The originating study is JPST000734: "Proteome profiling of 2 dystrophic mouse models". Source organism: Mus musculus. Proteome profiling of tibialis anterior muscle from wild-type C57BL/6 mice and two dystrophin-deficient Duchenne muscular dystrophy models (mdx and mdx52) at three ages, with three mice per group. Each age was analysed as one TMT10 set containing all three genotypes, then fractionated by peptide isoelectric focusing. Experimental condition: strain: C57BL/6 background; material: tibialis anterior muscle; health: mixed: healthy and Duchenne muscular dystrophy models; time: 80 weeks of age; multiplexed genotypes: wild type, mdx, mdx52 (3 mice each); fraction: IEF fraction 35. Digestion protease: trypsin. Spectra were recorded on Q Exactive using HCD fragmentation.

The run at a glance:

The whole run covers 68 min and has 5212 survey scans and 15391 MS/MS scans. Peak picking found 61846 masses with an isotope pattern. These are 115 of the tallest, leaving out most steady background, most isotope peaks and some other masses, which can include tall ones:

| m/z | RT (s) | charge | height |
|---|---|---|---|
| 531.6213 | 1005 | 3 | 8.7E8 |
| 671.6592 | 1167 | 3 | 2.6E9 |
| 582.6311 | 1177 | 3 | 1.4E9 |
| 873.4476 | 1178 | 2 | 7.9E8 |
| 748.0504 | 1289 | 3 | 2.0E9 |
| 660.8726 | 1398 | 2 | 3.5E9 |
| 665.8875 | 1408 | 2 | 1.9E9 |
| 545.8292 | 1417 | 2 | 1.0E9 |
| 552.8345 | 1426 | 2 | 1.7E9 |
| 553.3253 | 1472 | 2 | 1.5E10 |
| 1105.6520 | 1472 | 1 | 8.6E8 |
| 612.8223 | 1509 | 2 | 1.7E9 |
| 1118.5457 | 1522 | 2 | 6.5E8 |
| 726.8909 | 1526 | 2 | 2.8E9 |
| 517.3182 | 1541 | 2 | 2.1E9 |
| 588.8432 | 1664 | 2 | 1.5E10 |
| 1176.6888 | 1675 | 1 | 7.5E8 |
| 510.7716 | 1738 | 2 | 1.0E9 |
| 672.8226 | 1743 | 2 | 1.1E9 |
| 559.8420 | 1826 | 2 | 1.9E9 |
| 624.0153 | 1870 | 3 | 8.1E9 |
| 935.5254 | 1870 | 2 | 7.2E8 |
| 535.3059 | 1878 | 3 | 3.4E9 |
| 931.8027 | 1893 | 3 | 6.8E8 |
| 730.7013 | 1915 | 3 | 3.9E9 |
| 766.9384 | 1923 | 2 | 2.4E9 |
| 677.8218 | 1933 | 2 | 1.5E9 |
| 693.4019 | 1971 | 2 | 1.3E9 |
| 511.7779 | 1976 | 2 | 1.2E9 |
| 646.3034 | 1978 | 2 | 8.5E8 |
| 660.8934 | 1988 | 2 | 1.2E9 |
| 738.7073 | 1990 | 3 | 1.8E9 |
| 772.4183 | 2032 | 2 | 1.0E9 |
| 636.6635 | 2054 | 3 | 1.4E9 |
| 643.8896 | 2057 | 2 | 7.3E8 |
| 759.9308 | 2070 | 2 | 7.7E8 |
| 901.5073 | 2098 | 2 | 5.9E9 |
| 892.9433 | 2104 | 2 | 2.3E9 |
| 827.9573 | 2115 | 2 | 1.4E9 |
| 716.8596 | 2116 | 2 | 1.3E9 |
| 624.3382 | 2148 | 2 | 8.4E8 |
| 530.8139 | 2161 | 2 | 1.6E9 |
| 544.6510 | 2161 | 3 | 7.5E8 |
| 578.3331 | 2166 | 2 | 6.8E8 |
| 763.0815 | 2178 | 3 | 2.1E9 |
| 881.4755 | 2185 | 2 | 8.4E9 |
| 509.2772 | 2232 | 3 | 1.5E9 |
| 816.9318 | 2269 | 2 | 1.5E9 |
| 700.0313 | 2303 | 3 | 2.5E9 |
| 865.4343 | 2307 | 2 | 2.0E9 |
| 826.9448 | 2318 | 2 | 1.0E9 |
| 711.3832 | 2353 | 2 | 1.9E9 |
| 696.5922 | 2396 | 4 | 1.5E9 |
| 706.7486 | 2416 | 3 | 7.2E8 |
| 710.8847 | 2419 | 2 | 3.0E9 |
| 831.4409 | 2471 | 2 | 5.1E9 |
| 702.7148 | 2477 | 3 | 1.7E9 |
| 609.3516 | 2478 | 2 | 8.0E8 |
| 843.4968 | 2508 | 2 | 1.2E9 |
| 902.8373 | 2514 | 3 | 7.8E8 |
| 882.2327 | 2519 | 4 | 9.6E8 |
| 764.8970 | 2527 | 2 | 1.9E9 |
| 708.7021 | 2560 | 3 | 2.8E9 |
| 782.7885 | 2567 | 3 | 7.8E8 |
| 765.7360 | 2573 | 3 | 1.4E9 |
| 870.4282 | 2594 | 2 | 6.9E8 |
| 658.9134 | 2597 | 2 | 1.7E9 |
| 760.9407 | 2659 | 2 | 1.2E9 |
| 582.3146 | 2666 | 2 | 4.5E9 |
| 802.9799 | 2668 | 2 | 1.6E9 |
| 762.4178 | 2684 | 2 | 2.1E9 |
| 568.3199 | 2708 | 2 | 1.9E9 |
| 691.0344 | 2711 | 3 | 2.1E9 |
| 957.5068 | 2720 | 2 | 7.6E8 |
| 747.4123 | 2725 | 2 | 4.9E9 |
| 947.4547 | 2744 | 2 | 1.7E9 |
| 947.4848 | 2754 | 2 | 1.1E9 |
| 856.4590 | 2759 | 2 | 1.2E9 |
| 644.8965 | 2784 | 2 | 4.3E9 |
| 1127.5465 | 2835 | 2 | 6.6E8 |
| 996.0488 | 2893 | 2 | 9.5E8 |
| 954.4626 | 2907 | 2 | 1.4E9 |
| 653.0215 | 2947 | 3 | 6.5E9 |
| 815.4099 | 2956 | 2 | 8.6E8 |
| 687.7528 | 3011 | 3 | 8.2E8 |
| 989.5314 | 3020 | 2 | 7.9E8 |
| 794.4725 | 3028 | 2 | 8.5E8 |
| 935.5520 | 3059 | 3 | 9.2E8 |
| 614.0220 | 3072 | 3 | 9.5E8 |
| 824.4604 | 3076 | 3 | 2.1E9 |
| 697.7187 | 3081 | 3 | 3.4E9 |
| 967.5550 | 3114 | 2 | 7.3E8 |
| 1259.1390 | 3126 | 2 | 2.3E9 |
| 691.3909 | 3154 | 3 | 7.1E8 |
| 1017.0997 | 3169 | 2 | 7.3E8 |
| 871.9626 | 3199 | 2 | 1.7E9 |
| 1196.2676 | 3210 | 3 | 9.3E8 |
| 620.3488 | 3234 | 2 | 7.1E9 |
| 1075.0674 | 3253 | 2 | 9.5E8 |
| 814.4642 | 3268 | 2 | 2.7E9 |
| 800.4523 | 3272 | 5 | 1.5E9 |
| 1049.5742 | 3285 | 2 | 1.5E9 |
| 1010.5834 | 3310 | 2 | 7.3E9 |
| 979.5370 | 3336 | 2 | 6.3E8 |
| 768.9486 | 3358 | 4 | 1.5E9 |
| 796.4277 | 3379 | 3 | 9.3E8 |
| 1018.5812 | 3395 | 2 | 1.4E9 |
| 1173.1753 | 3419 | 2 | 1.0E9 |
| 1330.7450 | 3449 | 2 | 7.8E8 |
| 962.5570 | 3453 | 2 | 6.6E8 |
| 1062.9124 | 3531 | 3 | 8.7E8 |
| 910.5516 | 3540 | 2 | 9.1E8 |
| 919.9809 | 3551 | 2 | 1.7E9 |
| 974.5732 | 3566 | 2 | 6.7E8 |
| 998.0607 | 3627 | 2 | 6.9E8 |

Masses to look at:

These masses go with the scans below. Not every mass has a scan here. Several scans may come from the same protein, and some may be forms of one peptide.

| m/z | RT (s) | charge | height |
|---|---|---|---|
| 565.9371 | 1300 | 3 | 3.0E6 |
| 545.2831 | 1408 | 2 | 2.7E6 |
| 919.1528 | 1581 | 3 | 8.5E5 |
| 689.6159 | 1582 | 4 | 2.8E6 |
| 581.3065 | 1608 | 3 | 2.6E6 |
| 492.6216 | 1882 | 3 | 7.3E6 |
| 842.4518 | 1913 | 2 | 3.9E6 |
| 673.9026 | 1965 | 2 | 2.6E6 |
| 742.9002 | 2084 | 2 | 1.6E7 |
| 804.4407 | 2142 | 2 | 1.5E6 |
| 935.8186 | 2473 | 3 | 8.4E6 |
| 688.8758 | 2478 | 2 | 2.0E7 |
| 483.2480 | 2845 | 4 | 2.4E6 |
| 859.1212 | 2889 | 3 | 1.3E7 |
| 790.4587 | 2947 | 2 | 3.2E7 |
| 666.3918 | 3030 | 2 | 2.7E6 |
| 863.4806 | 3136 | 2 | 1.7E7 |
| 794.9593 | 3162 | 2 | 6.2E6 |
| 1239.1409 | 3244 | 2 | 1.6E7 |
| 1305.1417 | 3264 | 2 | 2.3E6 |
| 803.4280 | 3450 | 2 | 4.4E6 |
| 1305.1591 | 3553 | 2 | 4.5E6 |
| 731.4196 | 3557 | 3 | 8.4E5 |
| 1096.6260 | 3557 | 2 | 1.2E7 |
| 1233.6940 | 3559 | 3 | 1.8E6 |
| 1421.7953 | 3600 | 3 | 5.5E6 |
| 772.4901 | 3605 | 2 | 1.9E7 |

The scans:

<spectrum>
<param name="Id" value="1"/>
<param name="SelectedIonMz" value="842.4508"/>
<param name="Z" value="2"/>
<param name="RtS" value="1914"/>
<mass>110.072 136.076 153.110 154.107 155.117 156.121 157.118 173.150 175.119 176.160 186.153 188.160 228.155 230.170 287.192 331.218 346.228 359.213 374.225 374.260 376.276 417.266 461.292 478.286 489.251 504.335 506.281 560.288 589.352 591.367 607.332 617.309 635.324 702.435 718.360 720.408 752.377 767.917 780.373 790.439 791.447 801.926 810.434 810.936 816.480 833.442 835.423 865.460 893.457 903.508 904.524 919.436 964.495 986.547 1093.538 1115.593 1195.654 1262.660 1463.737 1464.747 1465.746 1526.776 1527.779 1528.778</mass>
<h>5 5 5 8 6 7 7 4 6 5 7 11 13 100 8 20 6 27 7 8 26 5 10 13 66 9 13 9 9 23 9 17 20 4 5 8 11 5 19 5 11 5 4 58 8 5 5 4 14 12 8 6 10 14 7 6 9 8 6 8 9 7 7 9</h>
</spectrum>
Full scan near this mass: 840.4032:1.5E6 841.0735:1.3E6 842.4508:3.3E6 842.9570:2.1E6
Candidate peptides:
1. [TMT6plex]-GSDAGYLAESQK[TMT6plex] (confidence 0.99)
Protein: Trifunctional enzyme subunit alpha, mitochondrial (Hadha, Q8BMS1)
Interpreted peaks: 136.076 is Y immonium, 230.170 is intact tag, 287.192 is b1, 346.228 is a2, 374.225 is b2, 376.276 is y1, 489.251 is b3, 504.335 is y2, 560.288 is b4, 591.367 is y3, 617.309 is b5, 720.408 is y4, 752.377 is a6, 780.373 is b6, 791.447 is y5, 833.442 is precursor-H2O++, 865.460 is a7, 893.457 is b7, 904.524 is y6, 964.495 is b8, 1093.538 is b9, 1195.654 is y9

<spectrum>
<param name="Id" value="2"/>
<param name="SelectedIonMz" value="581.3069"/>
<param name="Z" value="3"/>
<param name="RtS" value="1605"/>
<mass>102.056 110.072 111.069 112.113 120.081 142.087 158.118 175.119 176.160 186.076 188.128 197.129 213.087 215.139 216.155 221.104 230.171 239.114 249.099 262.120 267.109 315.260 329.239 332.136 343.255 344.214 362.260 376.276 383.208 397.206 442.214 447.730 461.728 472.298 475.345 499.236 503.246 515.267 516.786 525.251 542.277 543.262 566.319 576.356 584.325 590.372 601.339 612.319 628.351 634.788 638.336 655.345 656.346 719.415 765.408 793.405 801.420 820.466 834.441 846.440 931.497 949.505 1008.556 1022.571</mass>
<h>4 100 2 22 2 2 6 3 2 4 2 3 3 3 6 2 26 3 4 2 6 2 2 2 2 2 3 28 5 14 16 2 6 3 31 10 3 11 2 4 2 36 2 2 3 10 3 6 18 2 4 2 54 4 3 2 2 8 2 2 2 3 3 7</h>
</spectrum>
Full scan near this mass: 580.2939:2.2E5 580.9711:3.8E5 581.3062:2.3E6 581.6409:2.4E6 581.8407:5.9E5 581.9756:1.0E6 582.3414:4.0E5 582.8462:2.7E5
Candidate peptides:
1. [TMT6plex]-D[Dehydrated]DTLHETEDVK[TMT6plex] (confidence 0.45)
2. [TMT6plex]-DD[Dehydrated]TLHETEDVK[TMT6plex] (confidence 0.45)
Protein: Cytochrome b-c1 complex subunit 7 (Uqcrb, Q9D855)
Interpreted peaks (first sequence): 102.056 is E immonium, 110.072 is H immonium, 197.129 is TL-H2O internal, 215.139 is TL internal, 230.171 is intact tag, 239.114 is HE-CO internal, 249.099 is HE-H2O internal, 267.109 is HE internal, 376.276 is y1, 397.206 is b5++, 442.214 is b2, 461.728 is b6++, 475.345 is y2, 503.246 is b7-H2O++, 515.267 is a3, 525.251 is b3-H2O, 543.262 is b3, 590.372 is y3, 628.351 is a4, 638.336 is b4-H2O, 656.346 is b4, 719.415 is y4, 765.408 is a5, 793.405 is b5, 820.466 is y5, 931.497 is y6-H2O, 949.505 is y6

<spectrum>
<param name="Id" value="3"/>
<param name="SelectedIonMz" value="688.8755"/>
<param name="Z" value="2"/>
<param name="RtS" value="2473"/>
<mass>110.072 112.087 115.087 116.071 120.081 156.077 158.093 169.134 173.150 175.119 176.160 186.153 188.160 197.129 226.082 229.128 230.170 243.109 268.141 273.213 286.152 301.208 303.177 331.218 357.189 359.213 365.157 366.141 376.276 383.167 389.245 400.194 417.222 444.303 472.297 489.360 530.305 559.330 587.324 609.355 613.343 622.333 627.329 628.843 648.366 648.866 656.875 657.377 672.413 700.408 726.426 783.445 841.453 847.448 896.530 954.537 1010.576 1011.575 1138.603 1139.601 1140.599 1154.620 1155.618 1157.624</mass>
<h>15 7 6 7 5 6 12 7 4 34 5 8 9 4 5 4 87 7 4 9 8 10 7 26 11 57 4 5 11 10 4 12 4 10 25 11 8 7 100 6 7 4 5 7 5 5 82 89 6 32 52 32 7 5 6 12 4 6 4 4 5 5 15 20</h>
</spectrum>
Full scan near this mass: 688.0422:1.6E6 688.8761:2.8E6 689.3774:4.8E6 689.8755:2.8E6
Candidate peptides:
1. [TMT6plex]-ELDLM[Oxidation]INQR (confidence 0.99)
Protein: Protein phosphatase 1 regulatory subunit 3A (Ppp1r3a, Q99MR9)
Interpreted peaks: 112.087 is R-NH3 immonium, 158.093 is y1-NH3, 175.119 is y1, 230.170 is intact tag, 286.152 is y2-NH3, 303.177 is y2, 331.218 is a1, 359.213 is b1, 400.194 is y3-NH3, 417.222 is y3, 444.303 is a2, 472.297 is b2, 530.305 is y4, 559.330 is a3, 587.324 is b3, 613.343 is y5-CH4SO, 656.875 is precursor-CH4SO++, 657.377 is precursor-CH4SO++ iso1, 672.413 is a4, 700.408 is b4, 726.426 is y6-CH4SO, 783.445 is b5-CH4SO, 841.453 is y7-CH4SO, 847.448 is b5, 896.530 is b6-CH4SO, 954.537 is y8-CH4SO, 1010.576 is b7-CH4SO

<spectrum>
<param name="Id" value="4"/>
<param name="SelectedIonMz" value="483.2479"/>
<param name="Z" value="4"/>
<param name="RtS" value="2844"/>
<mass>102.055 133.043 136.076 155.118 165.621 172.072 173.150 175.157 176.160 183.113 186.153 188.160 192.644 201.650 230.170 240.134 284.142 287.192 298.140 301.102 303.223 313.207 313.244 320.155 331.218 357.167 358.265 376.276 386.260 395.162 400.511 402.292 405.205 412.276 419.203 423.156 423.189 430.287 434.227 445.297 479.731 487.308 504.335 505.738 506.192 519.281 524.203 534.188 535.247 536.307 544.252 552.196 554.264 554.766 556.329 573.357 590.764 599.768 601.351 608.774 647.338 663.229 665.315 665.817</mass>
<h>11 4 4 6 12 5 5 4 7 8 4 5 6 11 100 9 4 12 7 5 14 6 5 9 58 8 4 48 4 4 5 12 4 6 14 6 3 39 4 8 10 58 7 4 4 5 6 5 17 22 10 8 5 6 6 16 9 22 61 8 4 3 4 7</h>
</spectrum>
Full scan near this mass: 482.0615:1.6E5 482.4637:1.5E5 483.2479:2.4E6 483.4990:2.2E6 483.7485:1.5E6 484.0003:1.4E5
Candidate peptides:
1. [TMT6plex]-TVGNIEELAAEC[Carbamidomethyl]K[TMT6plex] and a calcium ion in place of two protons (+37.947 Da), position not fixed by the fragments (confidence 0.90)
Protein: Dehydrogenase/reductase SDR family member 11 (Dhrs11, Q3U0B3)
Interpreted peaks: 102.055 is E immonium, 133.043 is C(cam) immonium, 172.072 is GN internal, 230.170 is intact tag, 303.223 is a1, 331.218 is b1, 358.265 is y1-H2O, 376.276 is y1, 402.292 is a2, 412.276 is b2-H2O, 423.156 is LAAE[Cation:Ca] internal, 423.189 is y5++, 430.287 is b2, 479.731 is y6++, 487.308 is b3, 519.281 is y2-NH3, 535.247 is y7-H2O++, 536.307 is y2, 544.252 is y7++, 573.357 is a4, 599.768 is y8-H2O++, 601.351 is b4, 608.774 is y8++, 665.315 is y9++

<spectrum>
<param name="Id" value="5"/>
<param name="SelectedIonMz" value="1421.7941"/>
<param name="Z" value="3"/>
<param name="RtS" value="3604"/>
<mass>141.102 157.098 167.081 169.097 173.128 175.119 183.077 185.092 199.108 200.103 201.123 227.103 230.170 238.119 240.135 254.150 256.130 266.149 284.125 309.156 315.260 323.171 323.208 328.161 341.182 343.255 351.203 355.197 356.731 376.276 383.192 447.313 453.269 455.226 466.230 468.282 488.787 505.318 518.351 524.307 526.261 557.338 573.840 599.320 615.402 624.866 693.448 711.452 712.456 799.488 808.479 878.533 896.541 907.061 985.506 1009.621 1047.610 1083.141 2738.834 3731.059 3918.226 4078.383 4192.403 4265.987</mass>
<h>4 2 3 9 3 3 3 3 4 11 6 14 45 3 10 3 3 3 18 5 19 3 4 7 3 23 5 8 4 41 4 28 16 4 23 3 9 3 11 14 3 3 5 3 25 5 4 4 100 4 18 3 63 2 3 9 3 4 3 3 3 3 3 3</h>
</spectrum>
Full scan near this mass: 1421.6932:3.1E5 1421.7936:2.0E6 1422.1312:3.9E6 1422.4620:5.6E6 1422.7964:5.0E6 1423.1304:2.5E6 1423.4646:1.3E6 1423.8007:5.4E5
Candidate peptides:
1. [TMT6plex]-LPPGVDPAAVTSALSPEGVLSIQATPASAQAQLPSPPAAK[TMT6plex] (confidence 0.90)
Protein: Heat shock protein beta-6 (Hspb6, Q5EBG6)
Interpreted peaks: 141.102 is PA-CO internal, 157.098 is GV internal, 167.081 is SP-H2O internal, 169.097 is PA internal, 173.128 is VT-CO internal, 185.092 is SP internal, 199.108 is TP internal, 200.103 is QA internal, 201.123 is VT internal, 227.103 is PE internal, 230.170 is intact tag, 238.119 is PAS-H2O internal, 240.135 is PAA internal, 254.150 is PGV internal, 256.130 is PAS internal, 266.149 is PPA internal, 284.125 is DPA internal, 315.260 is a1, 328.161 is QAQ internal, 341.182 is ATPA internal, 343.255 is b1, 351.203 is PPGV internal, 356.731 is y5++, 376.276 is y1, 383.192 is VDPA internal, 447.313 is y2, 455.226 is PASAQ internal, 466.230 is PPGVD internal, 505.318 is y8++, 518.351 is y3, 526.261 is PASAQA internal, 615.402 is y4, 693.448 is b5, 712.456 is y5, 799.488 is y6, 808.479 is b6, 878.533 is y7-H2O, 896.541 is y7, 1009.621 is y8, 1047.610 is b9

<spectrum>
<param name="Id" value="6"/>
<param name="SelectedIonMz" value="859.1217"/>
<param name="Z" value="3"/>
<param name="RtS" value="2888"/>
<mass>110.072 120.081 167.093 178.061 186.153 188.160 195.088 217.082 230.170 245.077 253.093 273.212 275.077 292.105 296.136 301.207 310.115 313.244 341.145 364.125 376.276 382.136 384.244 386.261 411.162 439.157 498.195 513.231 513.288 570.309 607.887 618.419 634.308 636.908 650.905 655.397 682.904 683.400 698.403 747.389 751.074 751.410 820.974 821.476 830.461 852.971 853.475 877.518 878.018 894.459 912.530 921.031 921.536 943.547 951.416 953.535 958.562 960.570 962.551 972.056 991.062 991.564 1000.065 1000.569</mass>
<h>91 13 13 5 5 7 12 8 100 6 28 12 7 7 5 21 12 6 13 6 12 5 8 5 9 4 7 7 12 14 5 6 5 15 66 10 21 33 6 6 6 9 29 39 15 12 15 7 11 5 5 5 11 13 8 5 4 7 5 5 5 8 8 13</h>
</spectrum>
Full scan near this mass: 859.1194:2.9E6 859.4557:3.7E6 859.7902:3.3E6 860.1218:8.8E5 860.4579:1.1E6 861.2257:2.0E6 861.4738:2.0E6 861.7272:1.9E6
Candidate peptides:
1. [TMT6plex]-AM[Oxidation]EGIFIK[TMT6plex]PGADLSTGHDEL (confidence 0.90)
Protein: Stromal cell-derived factor 2-like protein 1 (Sdf2l1, Q9ESP1)
Interpreted peaks: 110.072 is H immonium, 120.081 is F immonium, 230.170 is intact tag, 273.212 is a1, 296.136 is TGH internal, 301.207 is b1, 310.115 is GHD internal, 341.145 is PGAD internal, 364.125 is HDE-H2O internal, 382.136 is HDE internal, 384.244 is b2-CH4SO, 411.162 is TGHD internal, 439.157 is GHDE internal, 513.231 is y4, 513.288 is b3-CH4SO, 570.309 is b4-CH4SO, 618.419 is FIK[TMT6plex] internal, 634.308 is b4, 682.904 is b8++, 683.400 is b8++ iso1, 747.389 is b5, 830.461 is b6-CH4SO, 852.971 is b12++, 853.475 is b12++ iso1, 894.459 is b6, 943.547 is b7-CH4SO

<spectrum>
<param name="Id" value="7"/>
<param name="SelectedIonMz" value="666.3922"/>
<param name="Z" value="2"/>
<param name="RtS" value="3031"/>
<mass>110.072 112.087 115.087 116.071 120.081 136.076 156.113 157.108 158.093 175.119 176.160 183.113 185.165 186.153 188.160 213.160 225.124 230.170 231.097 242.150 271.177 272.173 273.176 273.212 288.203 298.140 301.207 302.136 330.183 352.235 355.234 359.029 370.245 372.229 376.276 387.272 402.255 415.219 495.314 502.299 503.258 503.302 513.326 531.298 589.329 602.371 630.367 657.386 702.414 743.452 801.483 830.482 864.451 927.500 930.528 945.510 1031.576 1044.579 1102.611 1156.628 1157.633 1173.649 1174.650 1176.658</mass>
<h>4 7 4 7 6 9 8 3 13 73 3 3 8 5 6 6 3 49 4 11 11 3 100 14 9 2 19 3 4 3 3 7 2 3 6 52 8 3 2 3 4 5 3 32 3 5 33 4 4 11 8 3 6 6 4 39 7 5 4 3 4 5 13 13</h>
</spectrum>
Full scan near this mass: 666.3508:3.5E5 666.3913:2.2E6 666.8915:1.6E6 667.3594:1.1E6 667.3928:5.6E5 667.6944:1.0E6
Candidate peptides:
1. [TMT6plex]-ATEVLSDVLR (confidence 0.99)
Protein: Transport and Golgi organization protein 6 homolog (Tango6, Q8C3S2)
Interpreted peaks: 112.087 is R-NH3 immonium, 157.108 is y1-H2O, 158.093 is y1-NH3, 175.119 is y1, 185.165 is VL-CO internal, 213.160 is VL internal, 230.170 is intact tag, 231.097 is TE internal, 271.177 is y2-NH3, 273.212 is a1, 288.203 is y2, 301.207 is b1, 302.136 is SDV internal, 370.245 is y3-NH3, 387.272 is y3, 402.255 is b2, 415.219 is VLSD internal, 502.299 is y4, 503.302 is a3, 531.298 is b3, 589.329 is y5, 602.371 is a4, 630.367 is b4, 657.386 is precursor-H2O++, 702.414 is y6, 743.452 is b5, 801.483 is y7, 830.482 is b6, 927.500 is b7-H2O, 930.528 is y8, 945.510 is b7, 1031.576 is y9, 1044.579 is b8

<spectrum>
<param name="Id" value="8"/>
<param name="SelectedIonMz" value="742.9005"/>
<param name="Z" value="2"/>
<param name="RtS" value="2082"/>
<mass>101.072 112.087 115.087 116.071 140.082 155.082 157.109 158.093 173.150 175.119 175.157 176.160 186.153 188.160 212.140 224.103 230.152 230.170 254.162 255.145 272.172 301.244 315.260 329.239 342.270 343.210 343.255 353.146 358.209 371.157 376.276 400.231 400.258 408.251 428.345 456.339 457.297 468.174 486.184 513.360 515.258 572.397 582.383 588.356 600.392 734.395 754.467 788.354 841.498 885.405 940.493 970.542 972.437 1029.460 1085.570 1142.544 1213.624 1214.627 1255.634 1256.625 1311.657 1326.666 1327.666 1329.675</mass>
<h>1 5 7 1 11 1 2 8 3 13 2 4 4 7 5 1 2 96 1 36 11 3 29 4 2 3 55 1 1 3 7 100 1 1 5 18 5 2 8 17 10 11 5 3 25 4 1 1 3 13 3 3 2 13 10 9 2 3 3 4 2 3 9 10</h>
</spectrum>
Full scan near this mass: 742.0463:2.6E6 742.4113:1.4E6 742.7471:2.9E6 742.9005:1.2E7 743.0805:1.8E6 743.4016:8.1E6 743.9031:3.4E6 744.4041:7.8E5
Candidate peptides:
1. [TMT6plex]-LLGSPGSEDGAPR (confidence 0.99)
Protein: (3R)-3-hydroxyacyl-CoA dehydrogenase (Hsd17b8, P50171)
Interpreted peaks: 112.087 is R-NH3 immonium, 155.082 is PG internal, 157.109 is y1-H2O, 158.093 is y1-NH3, 175.119 is y1, 230.170 is intact tag, 254.162 is y2-H2O, 255.145 is y2-NH3, 272.172 is y2, 315.260 is a1, 343.210 is y3, 343.255 is b1, 371.157 is PGSE internal, 400.231 is y4, 428.345 is a2, 456.339 is b2, 486.184 is PGSED internal, 513.360 is b3, 515.258 is y5, 572.397 is a4, 582.383 is b4-H2O, 600.392 is b4, 754.467 is b6, 788.354 is y8, 841.498 is b7, 885.405 is y9, 970.542 is b8, 972.437 is y10, 1029.460 is y11, 1085.570 is b9, 1142.544 is y12, 1213.624 is b11, 1214.627 is b11 iso1

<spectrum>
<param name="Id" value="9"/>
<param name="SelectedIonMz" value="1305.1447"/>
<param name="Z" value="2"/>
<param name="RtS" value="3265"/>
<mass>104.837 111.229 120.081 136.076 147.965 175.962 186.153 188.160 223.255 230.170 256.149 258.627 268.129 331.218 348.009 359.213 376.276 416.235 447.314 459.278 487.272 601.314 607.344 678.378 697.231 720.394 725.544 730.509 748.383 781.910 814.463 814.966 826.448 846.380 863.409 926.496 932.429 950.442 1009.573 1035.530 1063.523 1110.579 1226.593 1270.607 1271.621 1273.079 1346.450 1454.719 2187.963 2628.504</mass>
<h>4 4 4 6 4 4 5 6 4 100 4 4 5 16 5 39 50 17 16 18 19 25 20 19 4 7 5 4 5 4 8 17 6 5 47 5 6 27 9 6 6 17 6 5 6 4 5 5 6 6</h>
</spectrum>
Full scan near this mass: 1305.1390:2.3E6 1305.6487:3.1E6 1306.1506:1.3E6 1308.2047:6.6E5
Candidate peptides:
1. [TMT6plex]-EGANFDSIYIC[Carbamidomethyl]PSTFAC[Carbamidomethyl]AK[TMT6plex] (confidence 0.99)
Protein: Protein deacetylase HDAC6 (Hdac6, Q9Z2V5)
Interpreted peaks: 120.081 is F immonium, 136.076 is Y immonium, 230.170 is intact tag, 331.218 is a1, 359.213 is b1, 376.276 is y1, 416.235 is b2, 447.314 is y2, 459.278 is a3, 487.272 is b3, 601.314 is b4, 607.344 is y3, 678.378 is y4, 748.383 is b5, 846.380 is b6-NH3, 863.409 is b6, 926.496 is y6, 932.429 is b7-H2O, 950.442 is b7, 1035.530 is a8, 1063.523 is b8, 1110.579 is y8, 1226.593 is b9, 1270.607 is y9, 1271.621 is y9 iso1

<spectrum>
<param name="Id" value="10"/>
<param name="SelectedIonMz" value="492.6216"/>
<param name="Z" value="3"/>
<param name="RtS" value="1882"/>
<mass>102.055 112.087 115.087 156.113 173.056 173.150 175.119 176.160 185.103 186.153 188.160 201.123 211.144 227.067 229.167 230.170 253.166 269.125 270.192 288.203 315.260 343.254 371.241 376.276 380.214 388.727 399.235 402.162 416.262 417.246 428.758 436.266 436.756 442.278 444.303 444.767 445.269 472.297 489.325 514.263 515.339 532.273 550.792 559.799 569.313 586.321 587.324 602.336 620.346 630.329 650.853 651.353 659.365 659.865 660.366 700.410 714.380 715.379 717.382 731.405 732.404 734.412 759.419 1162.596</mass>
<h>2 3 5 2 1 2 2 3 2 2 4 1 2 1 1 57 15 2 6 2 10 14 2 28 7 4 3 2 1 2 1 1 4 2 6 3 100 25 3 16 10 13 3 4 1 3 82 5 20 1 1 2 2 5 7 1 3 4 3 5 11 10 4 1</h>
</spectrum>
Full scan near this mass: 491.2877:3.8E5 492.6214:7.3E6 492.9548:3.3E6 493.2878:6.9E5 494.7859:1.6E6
Candidate peptides:
1. [TMT6plex]-LEDIREDK[TMT6plex] (confidence 0.99)
Protein: Xin actin-binding repeat-containing protein 2 (Xirp2, Q4U4S6)
Interpreted peaks: 102.055 is E immonium, 112.087 is R-NH3 immonium, 230.170 is intact tag, 270.192 is IR internal, 315.260 is a1, 343.254 is b1, 376.276 is y1, 380.214 is y4-NH3++, 388.727 is y4++, 399.235 is IRE internal, 428.758 is b5++, 436.266 is y5-H2O++, 436.756 is y5-NH3++, 444.303 is a2, 445.269 is y5++, 472.297 is b2, 514.263 is EDIR internal, 550.792 is b7++, 569.313 is b3-H2O, 587.324 is b3, 602.336 is y3-H2O, 620.346 is y3, 700.410 is b4, 759.419 is y4-NH3

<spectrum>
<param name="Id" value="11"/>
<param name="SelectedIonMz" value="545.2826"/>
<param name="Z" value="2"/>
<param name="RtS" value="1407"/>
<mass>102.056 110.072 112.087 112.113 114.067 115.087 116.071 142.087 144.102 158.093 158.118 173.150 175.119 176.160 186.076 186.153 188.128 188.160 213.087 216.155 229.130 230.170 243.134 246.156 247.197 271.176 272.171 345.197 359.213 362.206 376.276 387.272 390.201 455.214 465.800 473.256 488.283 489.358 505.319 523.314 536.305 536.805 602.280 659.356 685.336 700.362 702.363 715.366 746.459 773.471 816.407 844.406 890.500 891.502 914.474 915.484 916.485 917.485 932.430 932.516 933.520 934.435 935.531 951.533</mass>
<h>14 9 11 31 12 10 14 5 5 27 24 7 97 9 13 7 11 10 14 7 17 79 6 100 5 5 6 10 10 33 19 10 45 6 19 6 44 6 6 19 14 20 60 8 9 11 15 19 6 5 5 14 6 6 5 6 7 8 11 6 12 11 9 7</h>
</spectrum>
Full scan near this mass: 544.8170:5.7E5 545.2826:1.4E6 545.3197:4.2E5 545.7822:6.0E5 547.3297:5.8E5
Candidate peptides:
1. [TMT6plex]-C[Carbamidomethyl]PDLEAR (confidence 0.90)
Protein: Mitogen-activated protein kinase kinase kinase kinase 5 (Map4k5, Q8BPM2)
Interpreted peaks: 102.056 is E immonium, 112.087 is R-NH3 immonium, 158.093 is y1-NH3, 175.119 is y1, 213.087 is PD internal, 229.130 is y2-NH3, 230.170 is intact tag, 243.134 is LE internal, 246.156 is y2, 362.206 is a1, 390.201 is b1, 455.214 is PDLE internal, 488.283 is y4, 602.280 is b3, 700.362 is y6, 715.366 is b4, 816.407 is a5, 844.406 is b5

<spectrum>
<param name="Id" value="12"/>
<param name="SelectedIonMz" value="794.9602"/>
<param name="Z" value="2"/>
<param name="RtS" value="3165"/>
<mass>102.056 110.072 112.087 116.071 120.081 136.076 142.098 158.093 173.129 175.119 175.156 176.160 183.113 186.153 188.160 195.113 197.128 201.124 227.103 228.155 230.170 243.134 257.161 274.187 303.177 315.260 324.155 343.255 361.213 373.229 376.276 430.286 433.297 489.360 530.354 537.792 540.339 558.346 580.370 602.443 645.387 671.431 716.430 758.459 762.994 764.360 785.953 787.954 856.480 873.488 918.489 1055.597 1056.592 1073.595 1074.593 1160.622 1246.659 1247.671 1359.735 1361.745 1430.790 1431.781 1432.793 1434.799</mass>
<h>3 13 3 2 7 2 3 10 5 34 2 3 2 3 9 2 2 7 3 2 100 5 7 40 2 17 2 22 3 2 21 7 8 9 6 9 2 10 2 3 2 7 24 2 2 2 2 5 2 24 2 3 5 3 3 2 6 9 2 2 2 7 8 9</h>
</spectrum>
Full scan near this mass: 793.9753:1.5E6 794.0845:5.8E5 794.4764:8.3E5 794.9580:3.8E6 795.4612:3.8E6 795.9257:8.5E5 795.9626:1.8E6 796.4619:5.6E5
Candidate peptides:
1. [TMT6plex]-ISQLSDLSLEVR (confidence 0.99)
Protein: Hemicentin-2 (Hmcn2, A2AJ76)
Interpreted peaks: 102.056 is E immonium, 112.087 is R-NH3 immonium, 158.093 is y1-NH3, 173.129 is LS-CO internal, 175.119 is y1, 183.113 is LS-H2O internal, 201.124 is LS internal, 230.170 is intact tag, 243.134 is LE internal, 257.161 is y2-NH3, 274.187 is y2, 315.260 is a1, 343.255 is b1, 430.286 is b2, 530.354 is a3, 540.339 is b3-H2O, 558.346 is b3, 671.431 is b4, 716.430 is y6, 758.459 is b5, 785.953 is precursor-H2O++, 873.488 is b6, 918.489 is y8, 1055.597 is b8-H2O, 1073.595 is b8, 1074.593 is b8 iso1, 1246.659 is y11

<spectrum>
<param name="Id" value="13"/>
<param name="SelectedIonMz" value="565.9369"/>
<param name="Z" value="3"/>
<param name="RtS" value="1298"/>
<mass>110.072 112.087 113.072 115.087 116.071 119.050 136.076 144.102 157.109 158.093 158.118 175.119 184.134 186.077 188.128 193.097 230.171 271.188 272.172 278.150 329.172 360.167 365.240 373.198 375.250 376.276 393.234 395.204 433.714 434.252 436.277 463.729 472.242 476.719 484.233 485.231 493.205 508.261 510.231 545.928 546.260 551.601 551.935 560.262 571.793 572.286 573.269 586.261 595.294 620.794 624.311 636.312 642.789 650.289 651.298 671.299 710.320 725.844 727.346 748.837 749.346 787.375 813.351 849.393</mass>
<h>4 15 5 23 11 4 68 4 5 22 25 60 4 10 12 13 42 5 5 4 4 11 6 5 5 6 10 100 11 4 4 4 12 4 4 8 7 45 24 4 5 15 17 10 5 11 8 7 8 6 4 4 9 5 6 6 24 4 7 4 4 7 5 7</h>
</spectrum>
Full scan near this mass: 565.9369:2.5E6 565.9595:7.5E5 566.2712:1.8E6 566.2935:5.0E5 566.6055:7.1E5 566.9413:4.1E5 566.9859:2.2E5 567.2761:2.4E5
Candidate peptides:
1. [TMT6plex]-YDSDRYRDGYR picked at isotope +1 (confidence 0.90)
Protein: Eukaryotic translation initiation factor 4B (Eif4b, Q8BGD9)
Interpreted peaks: 112.087 is R-NH3 immonium, 136.076 is Y immonium, 157.109 is y1-H2O, 158.093 is y1-NH3, 175.119 is y1, 230.171 is intact tag, 365.240 is a1, 393.234 is b1, 395.204 is y3, 433.714 is b5++, 493.205 is y4-NH3, 508.261 is b2, 510.231 is y4, 595.294 is b3, 642.789 is y10-H2O++, 710.320 is b4, 849.393 is b5-NH3

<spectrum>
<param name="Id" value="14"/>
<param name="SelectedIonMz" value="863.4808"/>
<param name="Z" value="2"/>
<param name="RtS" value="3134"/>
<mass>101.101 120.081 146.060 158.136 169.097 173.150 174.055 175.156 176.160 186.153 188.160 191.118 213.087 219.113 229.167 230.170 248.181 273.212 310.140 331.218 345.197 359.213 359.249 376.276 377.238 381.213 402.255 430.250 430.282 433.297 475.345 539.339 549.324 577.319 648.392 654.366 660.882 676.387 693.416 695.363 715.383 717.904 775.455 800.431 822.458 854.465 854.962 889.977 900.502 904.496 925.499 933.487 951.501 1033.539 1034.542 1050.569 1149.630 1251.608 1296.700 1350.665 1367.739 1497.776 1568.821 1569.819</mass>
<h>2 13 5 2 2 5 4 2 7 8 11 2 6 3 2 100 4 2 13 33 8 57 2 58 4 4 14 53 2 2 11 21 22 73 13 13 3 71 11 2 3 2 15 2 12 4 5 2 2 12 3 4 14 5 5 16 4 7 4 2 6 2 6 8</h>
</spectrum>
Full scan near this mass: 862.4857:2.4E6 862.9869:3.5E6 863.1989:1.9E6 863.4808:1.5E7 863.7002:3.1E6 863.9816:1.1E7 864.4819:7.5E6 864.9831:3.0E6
Candidate peptides:
1. [TMT6plex]-EAFVVEEW[Dioxidation]VK[TMT6plex] (confidence 0.90)
Protein: Coatomer subunit beta' (Copb2, O55029)
Interpreted peaks: 120.081 is F immonium, 191.118 is AF-CO internal, 219.113 is AF internal, 230.170 is intact tag, 331.218 is a1, 359.213 is b1, 359.249 is y1-NH3, 376.276 is y1, 402.255 is a2, 430.250 is b2, 475.345 is y2, 549.324 is a3, 577.319 is b3, 648.392 is a4, 676.387 is b4, 693.416 is y3, 775.455 is b5, 822.458 is y4, 854.465 is precursor-H2O++, 854.962 is precursor-NH3++, 904.496 is b6, 933.487 is y5-H2O, 951.501 is y5, 1033.539 is b7, 1034.542 is b7 iso1, 1050.569 is y6, 1149.630 is y7, 1251.608 is b8, 1296.700 is y8, 1350.665 is b9, 1367.739 is y9

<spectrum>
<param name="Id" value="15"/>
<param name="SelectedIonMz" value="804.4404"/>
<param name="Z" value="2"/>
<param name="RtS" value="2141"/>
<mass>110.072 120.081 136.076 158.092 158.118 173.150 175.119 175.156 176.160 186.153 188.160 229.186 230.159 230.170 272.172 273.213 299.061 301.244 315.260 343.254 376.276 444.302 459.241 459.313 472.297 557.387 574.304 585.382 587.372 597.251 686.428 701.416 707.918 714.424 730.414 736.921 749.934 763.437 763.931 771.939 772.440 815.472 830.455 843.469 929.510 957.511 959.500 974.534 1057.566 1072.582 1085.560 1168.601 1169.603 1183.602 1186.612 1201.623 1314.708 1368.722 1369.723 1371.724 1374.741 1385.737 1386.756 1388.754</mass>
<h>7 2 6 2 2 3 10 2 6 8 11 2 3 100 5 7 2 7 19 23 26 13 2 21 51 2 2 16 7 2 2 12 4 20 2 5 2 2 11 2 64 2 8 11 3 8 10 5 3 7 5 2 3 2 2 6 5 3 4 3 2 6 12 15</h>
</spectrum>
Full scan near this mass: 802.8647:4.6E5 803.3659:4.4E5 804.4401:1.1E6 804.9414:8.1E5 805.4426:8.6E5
Candidate peptides:
1. [TMT6plex]-LELEENQM[Oxidation]K[TMT6plex] (confidence 0.99)
Protein: ATP-binding cassette sub-family F member 2 (Abcf2, Q99LE6)
Interpreted peaks: 230.170 is intact tag, 315.260 is a1, 343.254 is b1, 376.276 is y1, 444.302 is a2, 459.313 is y2-CH4SO, 472.297 is b2, 557.387 is a3, 585.382 is b3, 587.372 is y3-CH4SO, 686.428 is a4, 701.416 is y4-CH4SO, 714.424 is b4, 772.440 is precursor-CH4SO++, 815.472 is a5, 830.455 is y5-CH4SO, 843.469 is b5, 929.510 is a6, 957.511 is b6, 959.500 is y6-CH4SO, 1072.582 is y7-CH4SO, 1085.560 is b7, 1168.601 is b8-CH4SO, 1169.603 is b8-CH4SO iso1, 1201.623 is y8-CH4SO

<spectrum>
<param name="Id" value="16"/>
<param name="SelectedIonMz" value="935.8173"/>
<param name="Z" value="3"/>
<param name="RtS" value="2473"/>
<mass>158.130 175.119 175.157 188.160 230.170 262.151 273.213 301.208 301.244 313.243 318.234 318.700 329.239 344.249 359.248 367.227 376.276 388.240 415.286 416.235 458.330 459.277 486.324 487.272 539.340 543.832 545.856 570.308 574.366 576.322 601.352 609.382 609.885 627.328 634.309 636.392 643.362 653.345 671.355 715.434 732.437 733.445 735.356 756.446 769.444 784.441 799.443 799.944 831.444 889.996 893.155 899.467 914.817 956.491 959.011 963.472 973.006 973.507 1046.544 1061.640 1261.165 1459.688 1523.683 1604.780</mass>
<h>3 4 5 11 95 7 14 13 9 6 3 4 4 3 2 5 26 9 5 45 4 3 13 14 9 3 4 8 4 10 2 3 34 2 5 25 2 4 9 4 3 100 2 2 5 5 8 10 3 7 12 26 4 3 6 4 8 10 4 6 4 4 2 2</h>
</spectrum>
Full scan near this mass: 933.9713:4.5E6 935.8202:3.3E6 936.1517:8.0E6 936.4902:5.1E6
Candidate peptides:
1. [TMT6plex]-ADAM[Oxidation]TLDGGTM[Oxidation]FDAGK[TMT6plex]PPYK[TMT6plex] (confidence 0.99)
Protein: Lactotransferrin (Ltf, P08071)
Interpreted peaks: 230.170 is intact tag, 273.213 is a1, 301.208 is b1, 318.700 is y3++, 359.248 is y1-NH3, 367.227 is y4++, 376.276 is y1, 388.240 is a2, 415.286 is GK[TMT6plex] internal, 416.235 is b2, 459.277 is a3, 486.324 is AGK[TMT6plex] internal, 487.272 is b3, 539.340 is y2, 545.856 is y5++, 570.308 is b4-CH4SO, 574.366 is y6++, 601.352 is DAGK[TMT6plex] internal, 609.885 is y7++, 634.309 is b4, 636.392 is y3, 671.355 is b5-CH4SO, 715.434 is y4-H2O, 733.445 is y4, 735.356 is b5, 784.441 is b6-CH4SO, 899.467 is b7-CH4SO, 956.491 is b8-CH4SO, 963.472 is b7, 1523.683 is b13-CH4SO

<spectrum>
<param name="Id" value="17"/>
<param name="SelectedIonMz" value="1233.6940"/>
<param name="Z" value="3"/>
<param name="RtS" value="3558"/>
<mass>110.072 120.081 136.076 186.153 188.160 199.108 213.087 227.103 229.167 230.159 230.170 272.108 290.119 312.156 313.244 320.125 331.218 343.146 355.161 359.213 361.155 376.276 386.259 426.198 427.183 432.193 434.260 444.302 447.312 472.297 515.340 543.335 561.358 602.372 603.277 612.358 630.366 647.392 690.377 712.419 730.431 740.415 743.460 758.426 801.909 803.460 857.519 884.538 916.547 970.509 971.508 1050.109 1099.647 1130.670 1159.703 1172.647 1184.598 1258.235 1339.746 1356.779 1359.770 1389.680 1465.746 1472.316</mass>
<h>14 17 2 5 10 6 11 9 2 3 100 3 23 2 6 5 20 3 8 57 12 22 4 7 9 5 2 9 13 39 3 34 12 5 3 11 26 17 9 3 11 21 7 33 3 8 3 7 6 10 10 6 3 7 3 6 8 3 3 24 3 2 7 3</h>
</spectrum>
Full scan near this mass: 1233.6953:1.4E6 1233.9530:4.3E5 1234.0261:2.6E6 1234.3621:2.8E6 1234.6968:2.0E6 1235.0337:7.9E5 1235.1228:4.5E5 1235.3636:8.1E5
Candidate peptides:
1. [TMT6plex]-ELASQPDVDGFLVGGASLK[TMT6plex]PEFVD[Dehydrated]IINAK[TMT6plex] (confidence 0.85)
Protein: Triosephosphate isomerase (Tpi1, P17751)
Interpreted peaks: 120.081 is F immonium, 199.108 is PE-CO internal, 213.087 is PD internal, 227.103 is PE internal, 230.170 is intact tag, 312.156 is PDV internal, 320.125 is DGF internal, 331.218 is a1, 359.213 is b1, 376.276 is y1, 427.183 is PDVD internal, 434.260 is y6-NH3++, 444.302 is a2, 447.312 is y2, 472.297 is b2, 515.340 is a3, 543.335 is b3, 561.358 is y3, 602.372 is a4, 612.358 is b4-H2O, 630.366 is b4, 730.431 is a5, 740.415 is b5-H2O, 758.426 is b5, 857.519 is y11++, 884.538 is y6, 970.509 is b7, 971.508 is b7 iso1, 1050.109 is y16++, 1099.647 is y17++, 1130.670 is y8, 1184.598 is b9, 1258.235 is y20++, 1339.746 is y10-NH3, 1356.779 is y10

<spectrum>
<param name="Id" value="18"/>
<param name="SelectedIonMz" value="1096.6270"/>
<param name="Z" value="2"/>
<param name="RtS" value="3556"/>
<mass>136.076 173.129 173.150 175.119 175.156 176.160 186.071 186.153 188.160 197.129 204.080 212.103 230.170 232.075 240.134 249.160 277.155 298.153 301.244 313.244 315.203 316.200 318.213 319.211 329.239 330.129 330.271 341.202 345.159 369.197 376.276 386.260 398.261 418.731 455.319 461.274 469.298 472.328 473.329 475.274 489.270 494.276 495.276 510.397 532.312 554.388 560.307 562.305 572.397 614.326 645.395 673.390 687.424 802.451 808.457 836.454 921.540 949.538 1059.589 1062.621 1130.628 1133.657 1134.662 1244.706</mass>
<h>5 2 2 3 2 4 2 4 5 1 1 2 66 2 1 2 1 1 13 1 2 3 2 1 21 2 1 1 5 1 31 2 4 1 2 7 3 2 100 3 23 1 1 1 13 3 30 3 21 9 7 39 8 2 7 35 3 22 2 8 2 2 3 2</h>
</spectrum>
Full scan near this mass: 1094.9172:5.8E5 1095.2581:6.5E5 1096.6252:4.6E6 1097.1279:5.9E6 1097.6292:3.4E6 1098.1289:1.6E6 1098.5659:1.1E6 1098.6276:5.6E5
Candidate peptides:
1. [TMT6plex]-VC[Carbamidomethyl]ALYILAGTVDDVPK[TMT6plex] (confidence 0.99)
Protein: Malectin (Mlec, Q6ZQI3)
Interpreted peaks: 136.076 is Y immonium, 197.129 is VP internal, 204.080 is C[Carbamidomethyl]A-CO internal, 230.170 is intact tag, 232.075 is C[Carbamidomethyl]A internal, 249.160 is LY-CO internal, 277.155 is LY internal, 301.244 is a1, 329.239 is b1, 330.129 is VDD internal, 345.159 is C[Carbamidomethyl]AL internal, 376.276 is y1, 455.319 is y2-H2O, 461.274 is a2, 473.329 is y2, 489.270 is b2, 532.312 is a3, 554.388 is y3-H2O, 560.307 is b3, 572.397 is y3, 645.395 is a4, 673.390 is b4, 687.424 is y4, 802.451 is y5, 808.457 is y13-NH3++, 836.454 is b5, 921.540 is a6, 949.538 is b6, 1059.589 is y8, 1062.621 is b7, 1130.628 is y9, 1133.657 is b8, 1134.662 is b8 iso1

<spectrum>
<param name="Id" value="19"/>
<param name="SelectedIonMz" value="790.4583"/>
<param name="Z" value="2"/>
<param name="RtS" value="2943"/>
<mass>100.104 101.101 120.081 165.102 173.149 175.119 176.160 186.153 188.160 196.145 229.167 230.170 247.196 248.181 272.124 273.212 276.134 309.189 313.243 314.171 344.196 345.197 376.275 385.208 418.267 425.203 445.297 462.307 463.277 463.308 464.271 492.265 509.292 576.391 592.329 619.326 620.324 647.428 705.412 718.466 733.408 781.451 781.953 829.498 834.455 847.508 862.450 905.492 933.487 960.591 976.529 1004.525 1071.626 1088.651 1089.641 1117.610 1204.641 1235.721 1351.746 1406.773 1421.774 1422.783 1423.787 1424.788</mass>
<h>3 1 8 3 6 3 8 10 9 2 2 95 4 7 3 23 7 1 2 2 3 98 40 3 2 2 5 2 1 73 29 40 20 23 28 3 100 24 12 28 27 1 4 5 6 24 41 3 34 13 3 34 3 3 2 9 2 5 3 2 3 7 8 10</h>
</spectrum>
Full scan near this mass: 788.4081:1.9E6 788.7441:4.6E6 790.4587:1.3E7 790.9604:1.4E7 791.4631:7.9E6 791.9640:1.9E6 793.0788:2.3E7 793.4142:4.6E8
Candidate peptides:
1. [TMT6plex]-DFQIEAAISK[TMT6plex] (confidence 0.99)
Protein: Very long-chain specific acyl-CoA dehydrogenase, mitochondrial (Acadvl, P50544)
Interpreted peaks: 120.081 is F immonium, 230.170 is intact tag, 272.124 is EAA internal, 276.134 is FQ internal, 314.171 is IEA internal, 345.197 is b1, 376.275 is y1, 385.208 is IEAA internal, 445.297 is y2-H2O, 463.308 is y2, 464.271 is a2, 492.265 is b2, 576.391 is y3, 592.329 is a3, 620.324 is b3, 647.428 is y4, 705.412 is a4, 718.466 is y5, 733.408 is b4, 781.451 is precursor-H2O++, 829.498 is y6-H2O, 834.455 is a5, 847.508 is y6, 862.450 is b5, 905.492 is a6, 933.487 is b6, 960.591 is y7, 976.529 is a7, 1004.525 is b7, 1071.626 is y8-NH3, 1088.651 is y8, 1117.610 is b8, 1204.641 is b9, 1235.721 is y9

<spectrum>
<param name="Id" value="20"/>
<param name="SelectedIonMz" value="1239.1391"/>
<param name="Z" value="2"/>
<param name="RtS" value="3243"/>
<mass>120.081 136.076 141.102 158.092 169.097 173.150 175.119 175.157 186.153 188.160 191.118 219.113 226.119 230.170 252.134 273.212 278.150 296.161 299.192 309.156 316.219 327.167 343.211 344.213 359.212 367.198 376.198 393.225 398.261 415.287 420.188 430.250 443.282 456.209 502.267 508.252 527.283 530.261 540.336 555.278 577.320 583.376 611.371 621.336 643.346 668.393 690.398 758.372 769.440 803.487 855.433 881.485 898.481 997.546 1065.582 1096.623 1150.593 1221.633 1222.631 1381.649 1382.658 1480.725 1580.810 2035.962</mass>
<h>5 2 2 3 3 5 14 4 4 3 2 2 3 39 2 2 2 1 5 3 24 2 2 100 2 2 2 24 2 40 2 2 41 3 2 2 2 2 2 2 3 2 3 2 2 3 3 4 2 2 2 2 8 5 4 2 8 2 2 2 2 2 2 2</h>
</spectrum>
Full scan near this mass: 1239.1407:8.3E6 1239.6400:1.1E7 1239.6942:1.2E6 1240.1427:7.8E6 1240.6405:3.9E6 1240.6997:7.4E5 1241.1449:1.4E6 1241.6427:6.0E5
Candidate peptides:
1. [TMT6plex]-NVPAGTEVVC[Carbamidomethyl]APPTAYIDFAR (confidence 0.99)
Protein: Triosephosphate isomerase (Tpi1, P17751)
Interpreted peaks: 120.081 is F immonium, 136.076 is Y immonium, 141.102 is PA-CO internal, 158.092 is y1-NH3, 169.097 is PA internal, 175.119 is y1, 191.118 is FA-CO internal, 219.113 is FA internal, 226.119 is PAG internal, 230.170 is intact tag, 278.150 is PPT-H2O internal, 296.161 is PPT internal, 316.219 is a1, 327.167 is PAGT internal, 344.213 is b1, 367.198 is APPT internal, 376.198 is y3-NH3, 393.225 is y3, 415.287 is a2, 443.282 is b2, 456.209 is PAGTE internal, 508.252 is y4, 530.261 is PPTAY internal, 540.336 is b3, 555.278 is PAGTEV internal, 583.376 is a4, 611.371 is b4, 621.336 is y5, 643.346 is PPTAYI internal, 668.393 is b5, 769.440 is b6, 855.433 is y7, 898.481 is b7, 997.546 is b8, 1096.623 is b9, 1150.593 is y10, 1221.633 is y11, 1222.631 is y11 iso1, 1381.649 is y12, 1382.658 is y12 iso1, 1480.725 is y13

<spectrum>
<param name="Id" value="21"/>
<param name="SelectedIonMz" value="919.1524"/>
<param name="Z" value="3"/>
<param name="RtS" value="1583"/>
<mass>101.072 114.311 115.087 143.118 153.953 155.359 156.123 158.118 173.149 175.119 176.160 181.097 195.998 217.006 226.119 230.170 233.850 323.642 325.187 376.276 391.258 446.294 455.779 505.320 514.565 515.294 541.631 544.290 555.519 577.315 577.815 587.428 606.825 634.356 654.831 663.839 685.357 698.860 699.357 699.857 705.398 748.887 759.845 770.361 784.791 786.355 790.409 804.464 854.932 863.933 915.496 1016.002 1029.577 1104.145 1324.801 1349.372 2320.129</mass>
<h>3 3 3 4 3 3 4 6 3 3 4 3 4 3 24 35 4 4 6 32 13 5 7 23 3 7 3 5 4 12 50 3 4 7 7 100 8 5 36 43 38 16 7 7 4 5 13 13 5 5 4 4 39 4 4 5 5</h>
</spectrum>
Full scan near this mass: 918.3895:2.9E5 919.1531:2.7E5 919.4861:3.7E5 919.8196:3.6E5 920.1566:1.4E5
Candidate peptides:
1. [TMT6plex]-K[TMT6plex]GHEEN[Deamidated]GDAVTEPQVAEEK[TMT6plex] (confidence 0.98)
Protein: ATP-binding cassette sub-family F member 2 (Abcf2, Q99LE6)
Interpreted peaks: 101.072 is Q immonium, 226.119 is PQ internal, 230.170 is intact tag, 325.187 is PQV internal, 376.276 is y1, 391.258 is b3++, 455.779 is b4++, 505.320 is y2, 515.294 is y7++, 577.815 is b6++, 587.428 is b1, 634.356 is y3, 654.831 is b8-H2O++, 663.839 is b8++, 699.357 is b9++, 699.857 is b9++ iso1, 705.398 is y4, 748.887 is b10++, 790.409 is b11-H2O++, 804.464 is y5, 854.932 is b12-H2O++, 863.933 is b12++, 915.496 is y6-NH3, 1029.577 is y7

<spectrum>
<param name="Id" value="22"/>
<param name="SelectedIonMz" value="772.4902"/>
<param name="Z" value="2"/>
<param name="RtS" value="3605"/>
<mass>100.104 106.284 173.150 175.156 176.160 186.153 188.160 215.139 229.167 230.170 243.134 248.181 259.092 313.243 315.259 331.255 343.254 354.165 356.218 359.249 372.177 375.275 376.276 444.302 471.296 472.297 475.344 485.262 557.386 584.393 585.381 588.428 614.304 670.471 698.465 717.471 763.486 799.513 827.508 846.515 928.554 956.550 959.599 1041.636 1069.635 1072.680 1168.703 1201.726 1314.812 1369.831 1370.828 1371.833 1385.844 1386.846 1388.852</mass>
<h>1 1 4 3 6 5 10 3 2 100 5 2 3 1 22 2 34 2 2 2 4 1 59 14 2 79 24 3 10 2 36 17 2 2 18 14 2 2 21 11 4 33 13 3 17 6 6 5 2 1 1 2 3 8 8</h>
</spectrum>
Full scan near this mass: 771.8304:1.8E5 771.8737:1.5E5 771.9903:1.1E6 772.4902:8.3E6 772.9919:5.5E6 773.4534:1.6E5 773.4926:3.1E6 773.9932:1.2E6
Candidate peptides:
1. [TMT6plex]-LEILEELVK[TMT6plex] (confidence 0.99)
Protein: Tenascin XB (Tnxb, A0A5F8MPH8)
Interpreted peaks: 215.139 is EI-CO internal, 230.170 is intact tag, 243.134 is EI internal, 259.092 is EE internal, 315.259 is a1, 343.254 is b1, 354.165 is LEE-H2O internal, 356.218 is EIL internal, 359.249 is y1-NH3, 372.177 is LEE internal, 376.276 is y1, 444.302 is a2, 471.296 is y6-H2O++, 472.297 is b2, 475.344 is y2, 485.262 is EILE internal, 557.386 is a3, 585.381 is b3, 588.428 is y3, 670.471 is a4, 698.465 is b4, 717.471 is y4, 763.486 is precursor-H2O++, 799.513 is a5, 827.508 is b5, 846.515 is y5, 928.554 is a6, 956.550 is b6, 959.599 is y6, 1041.636 is a7, 1069.635 is b7, 1072.680 is y7, 1168.703 is b8, 1201.726 is y8

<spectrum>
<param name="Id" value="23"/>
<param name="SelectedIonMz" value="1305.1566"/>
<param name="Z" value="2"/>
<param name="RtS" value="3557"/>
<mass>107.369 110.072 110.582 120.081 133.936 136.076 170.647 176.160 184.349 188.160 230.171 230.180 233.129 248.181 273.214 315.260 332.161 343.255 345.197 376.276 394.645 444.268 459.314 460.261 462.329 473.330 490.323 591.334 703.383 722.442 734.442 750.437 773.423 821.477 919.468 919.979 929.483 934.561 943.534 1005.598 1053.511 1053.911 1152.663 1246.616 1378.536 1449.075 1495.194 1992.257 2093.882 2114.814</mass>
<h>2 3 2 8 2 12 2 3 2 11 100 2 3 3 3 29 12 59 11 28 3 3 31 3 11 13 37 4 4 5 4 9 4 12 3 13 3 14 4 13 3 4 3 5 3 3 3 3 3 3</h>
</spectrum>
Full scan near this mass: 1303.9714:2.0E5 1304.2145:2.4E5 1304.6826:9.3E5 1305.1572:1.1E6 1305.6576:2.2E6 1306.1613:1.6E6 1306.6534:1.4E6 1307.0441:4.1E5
Candidate peptides:
1. [TMT6plex]-LFPYALAFM[Oxidation]PPGYEEDM[Oxidation]K[TMT6plex] (confidence 0.90)
Protein: N-alpha-acetyltransferase 15, NatA auxiliary subunit (Naa15, Q80UM3)
Interpreted peaks: 120.081 is F immonium, 136.076 is Y immonium, 230.171 is intact tag, 315.260 is a1, 332.161 is PYA internal, 343.255 is b1, 376.276 is y1, 459.314 is y2-CH4SO, 462.329 is a2, 490.323 is b2, 703.383 is y4-CH4SO, 722.442 is a4, 750.437 is b4, 821.477 is b5, 934.561 is b6, 1005.598 is b7, 1152.663 is b8, 1246.616 is y9-CH4SO

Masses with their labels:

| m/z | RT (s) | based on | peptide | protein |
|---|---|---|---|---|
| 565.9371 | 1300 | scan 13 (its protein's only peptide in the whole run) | [TMT6plex]-YDSDRYRDGYR picked at isotope +1 | Eif4b (rests on one peptide) |
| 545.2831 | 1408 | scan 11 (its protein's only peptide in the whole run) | [TMT6plex]-C[Carbamidomethyl]PDLEAR | Map4k5 (rests on one peptide) |
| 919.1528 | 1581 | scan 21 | [TMT6plex]-K[TMT6plex]GHEEN[Deamidated]GDAVTEPQVAEEK[TMT6plex] | Abcf2 |
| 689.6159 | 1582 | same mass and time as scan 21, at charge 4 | [TMT6plex]-K[TMT6plex]GHEEN[Deamidated]GDAVTEPQVAEEK[TMT6plex] | Abcf2 |
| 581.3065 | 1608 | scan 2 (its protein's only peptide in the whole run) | [TMT6plex]-D[Dehydrated]DTLHETEDVK[TMT6plex] (site uncertain) | Uqcrb (rests on one peptide) |
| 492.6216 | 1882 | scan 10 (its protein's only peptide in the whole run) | [TMT6plex]-LEDIREDK[TMT6plex] | Xirp2 (rests on one peptide) |
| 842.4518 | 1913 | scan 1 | [TMT6plex]-GSDAGYLAESQK[TMT6plex] | Hadha |
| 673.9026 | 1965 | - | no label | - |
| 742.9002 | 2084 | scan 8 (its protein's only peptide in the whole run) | [TMT6plex]-LLGSPGSEDGAPR | Hsd17b8 (rests on one peptide) |
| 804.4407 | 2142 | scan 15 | [TMT6plex]-LELEENQM[Oxidation]K[TMT6plex] | Abcf2 |
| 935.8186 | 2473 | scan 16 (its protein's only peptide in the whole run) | [TMT6plex]-ADAM[Oxidation]TLDGGTM[Oxidation]FDAGK[TMT6plex]PPYK[TMT6plex] | Ltf (rests on one peptide) |
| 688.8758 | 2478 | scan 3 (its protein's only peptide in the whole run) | [TMT6plex]-ELDLM[Oxidation]INQR | Ppp1r3a (rests on one peptide) |
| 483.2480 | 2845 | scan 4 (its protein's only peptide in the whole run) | [TMT6plex]-TVGNIEELAAEC[Carbamidomethyl]K[TMT6plex], carrying a calcium ion in place of two protons (+37.947 Da) at an undetermined site | Dhrs11 (rests on one peptide) |
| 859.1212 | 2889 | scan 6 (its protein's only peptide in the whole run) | [TMT6plex]-AM[Oxidation]EGIFIK[TMT6plex]PGADLSTGHDEL | Sdf2l1 (rests on one peptide) |
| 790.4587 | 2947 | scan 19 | [TMT6plex]-DFQIEAAISK[TMT6plex] | Acadvl |
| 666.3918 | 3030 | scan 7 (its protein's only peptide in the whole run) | [TMT6plex]-ATEVLSDVLR | Tango6 (rests on one peptide) |
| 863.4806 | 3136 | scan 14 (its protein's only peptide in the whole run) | [TMT6plex]-EAFVVEEW[Dioxidation]VK[TMT6plex] | Copb2 (rests on one peptide) |
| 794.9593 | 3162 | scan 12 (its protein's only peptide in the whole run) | [TMT6plex]-ISQLSDLSLEVR | Hmcn2 (rests on one peptide) |
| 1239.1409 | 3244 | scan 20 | [TMT6plex]-NVPAGTEVVC[Carbamidomethyl]APPTAYIDFAR | Tpi1 |
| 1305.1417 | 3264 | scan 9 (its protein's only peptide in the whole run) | [TMT6plex]-EGANFDSIYIC[Carbamidomethyl]PSTFAC[Carbamidomethyl]AK[TMT6plex] | Hdac6 (rests on one peptide) |
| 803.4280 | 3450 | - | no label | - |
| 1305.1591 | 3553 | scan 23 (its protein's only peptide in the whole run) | [TMT6plex]-LFPYALAFM[Oxidation]PPGYEEDM[Oxidation]K[TMT6plex] | Naa15 (rests on one peptide) |
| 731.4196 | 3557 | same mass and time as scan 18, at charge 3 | [TMT6plex]-VC[Carbamidomethyl]ALYILAGTVDDVPK[TMT6plex] | Mlec |
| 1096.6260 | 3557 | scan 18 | [TMT6plex]-VC[Carbamidomethyl]ALYILAGTVDDVPK[TMT6plex] | Mlec |
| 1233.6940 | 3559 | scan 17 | [TMT6plex]-ELASQPDVDGFLVGGASLK[TMT6plex]PEFVD[Dehydrated]IINAK[TMT6plex] | Tpi1 |
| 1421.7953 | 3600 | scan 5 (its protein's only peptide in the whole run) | [TMT6plex]-LPPGVDPAAVTSALSPEGVLSIQATPASAQAQLPSPPAAK[TMT6plex] | Hspb6 (rests on one peptide) |
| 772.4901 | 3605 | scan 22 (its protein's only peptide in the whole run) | [TMT6plex]-LEILEELVK[TMT6plex] | Tnxb (rests on one peptide) |

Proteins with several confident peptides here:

- Scans 15 and 21: 2 peptides of ATP-binding cassette sub-family F member 2 (Abcf2, Q99LE6). These scans cover residues 25-43 and 323-331 of its 628 residues.
- Scans 17 and 20: 2 peptides of Triosephosphate isomerase (Tpi1, P17751). These scans cover residues 33-53 and 220-248 of its 249 residues.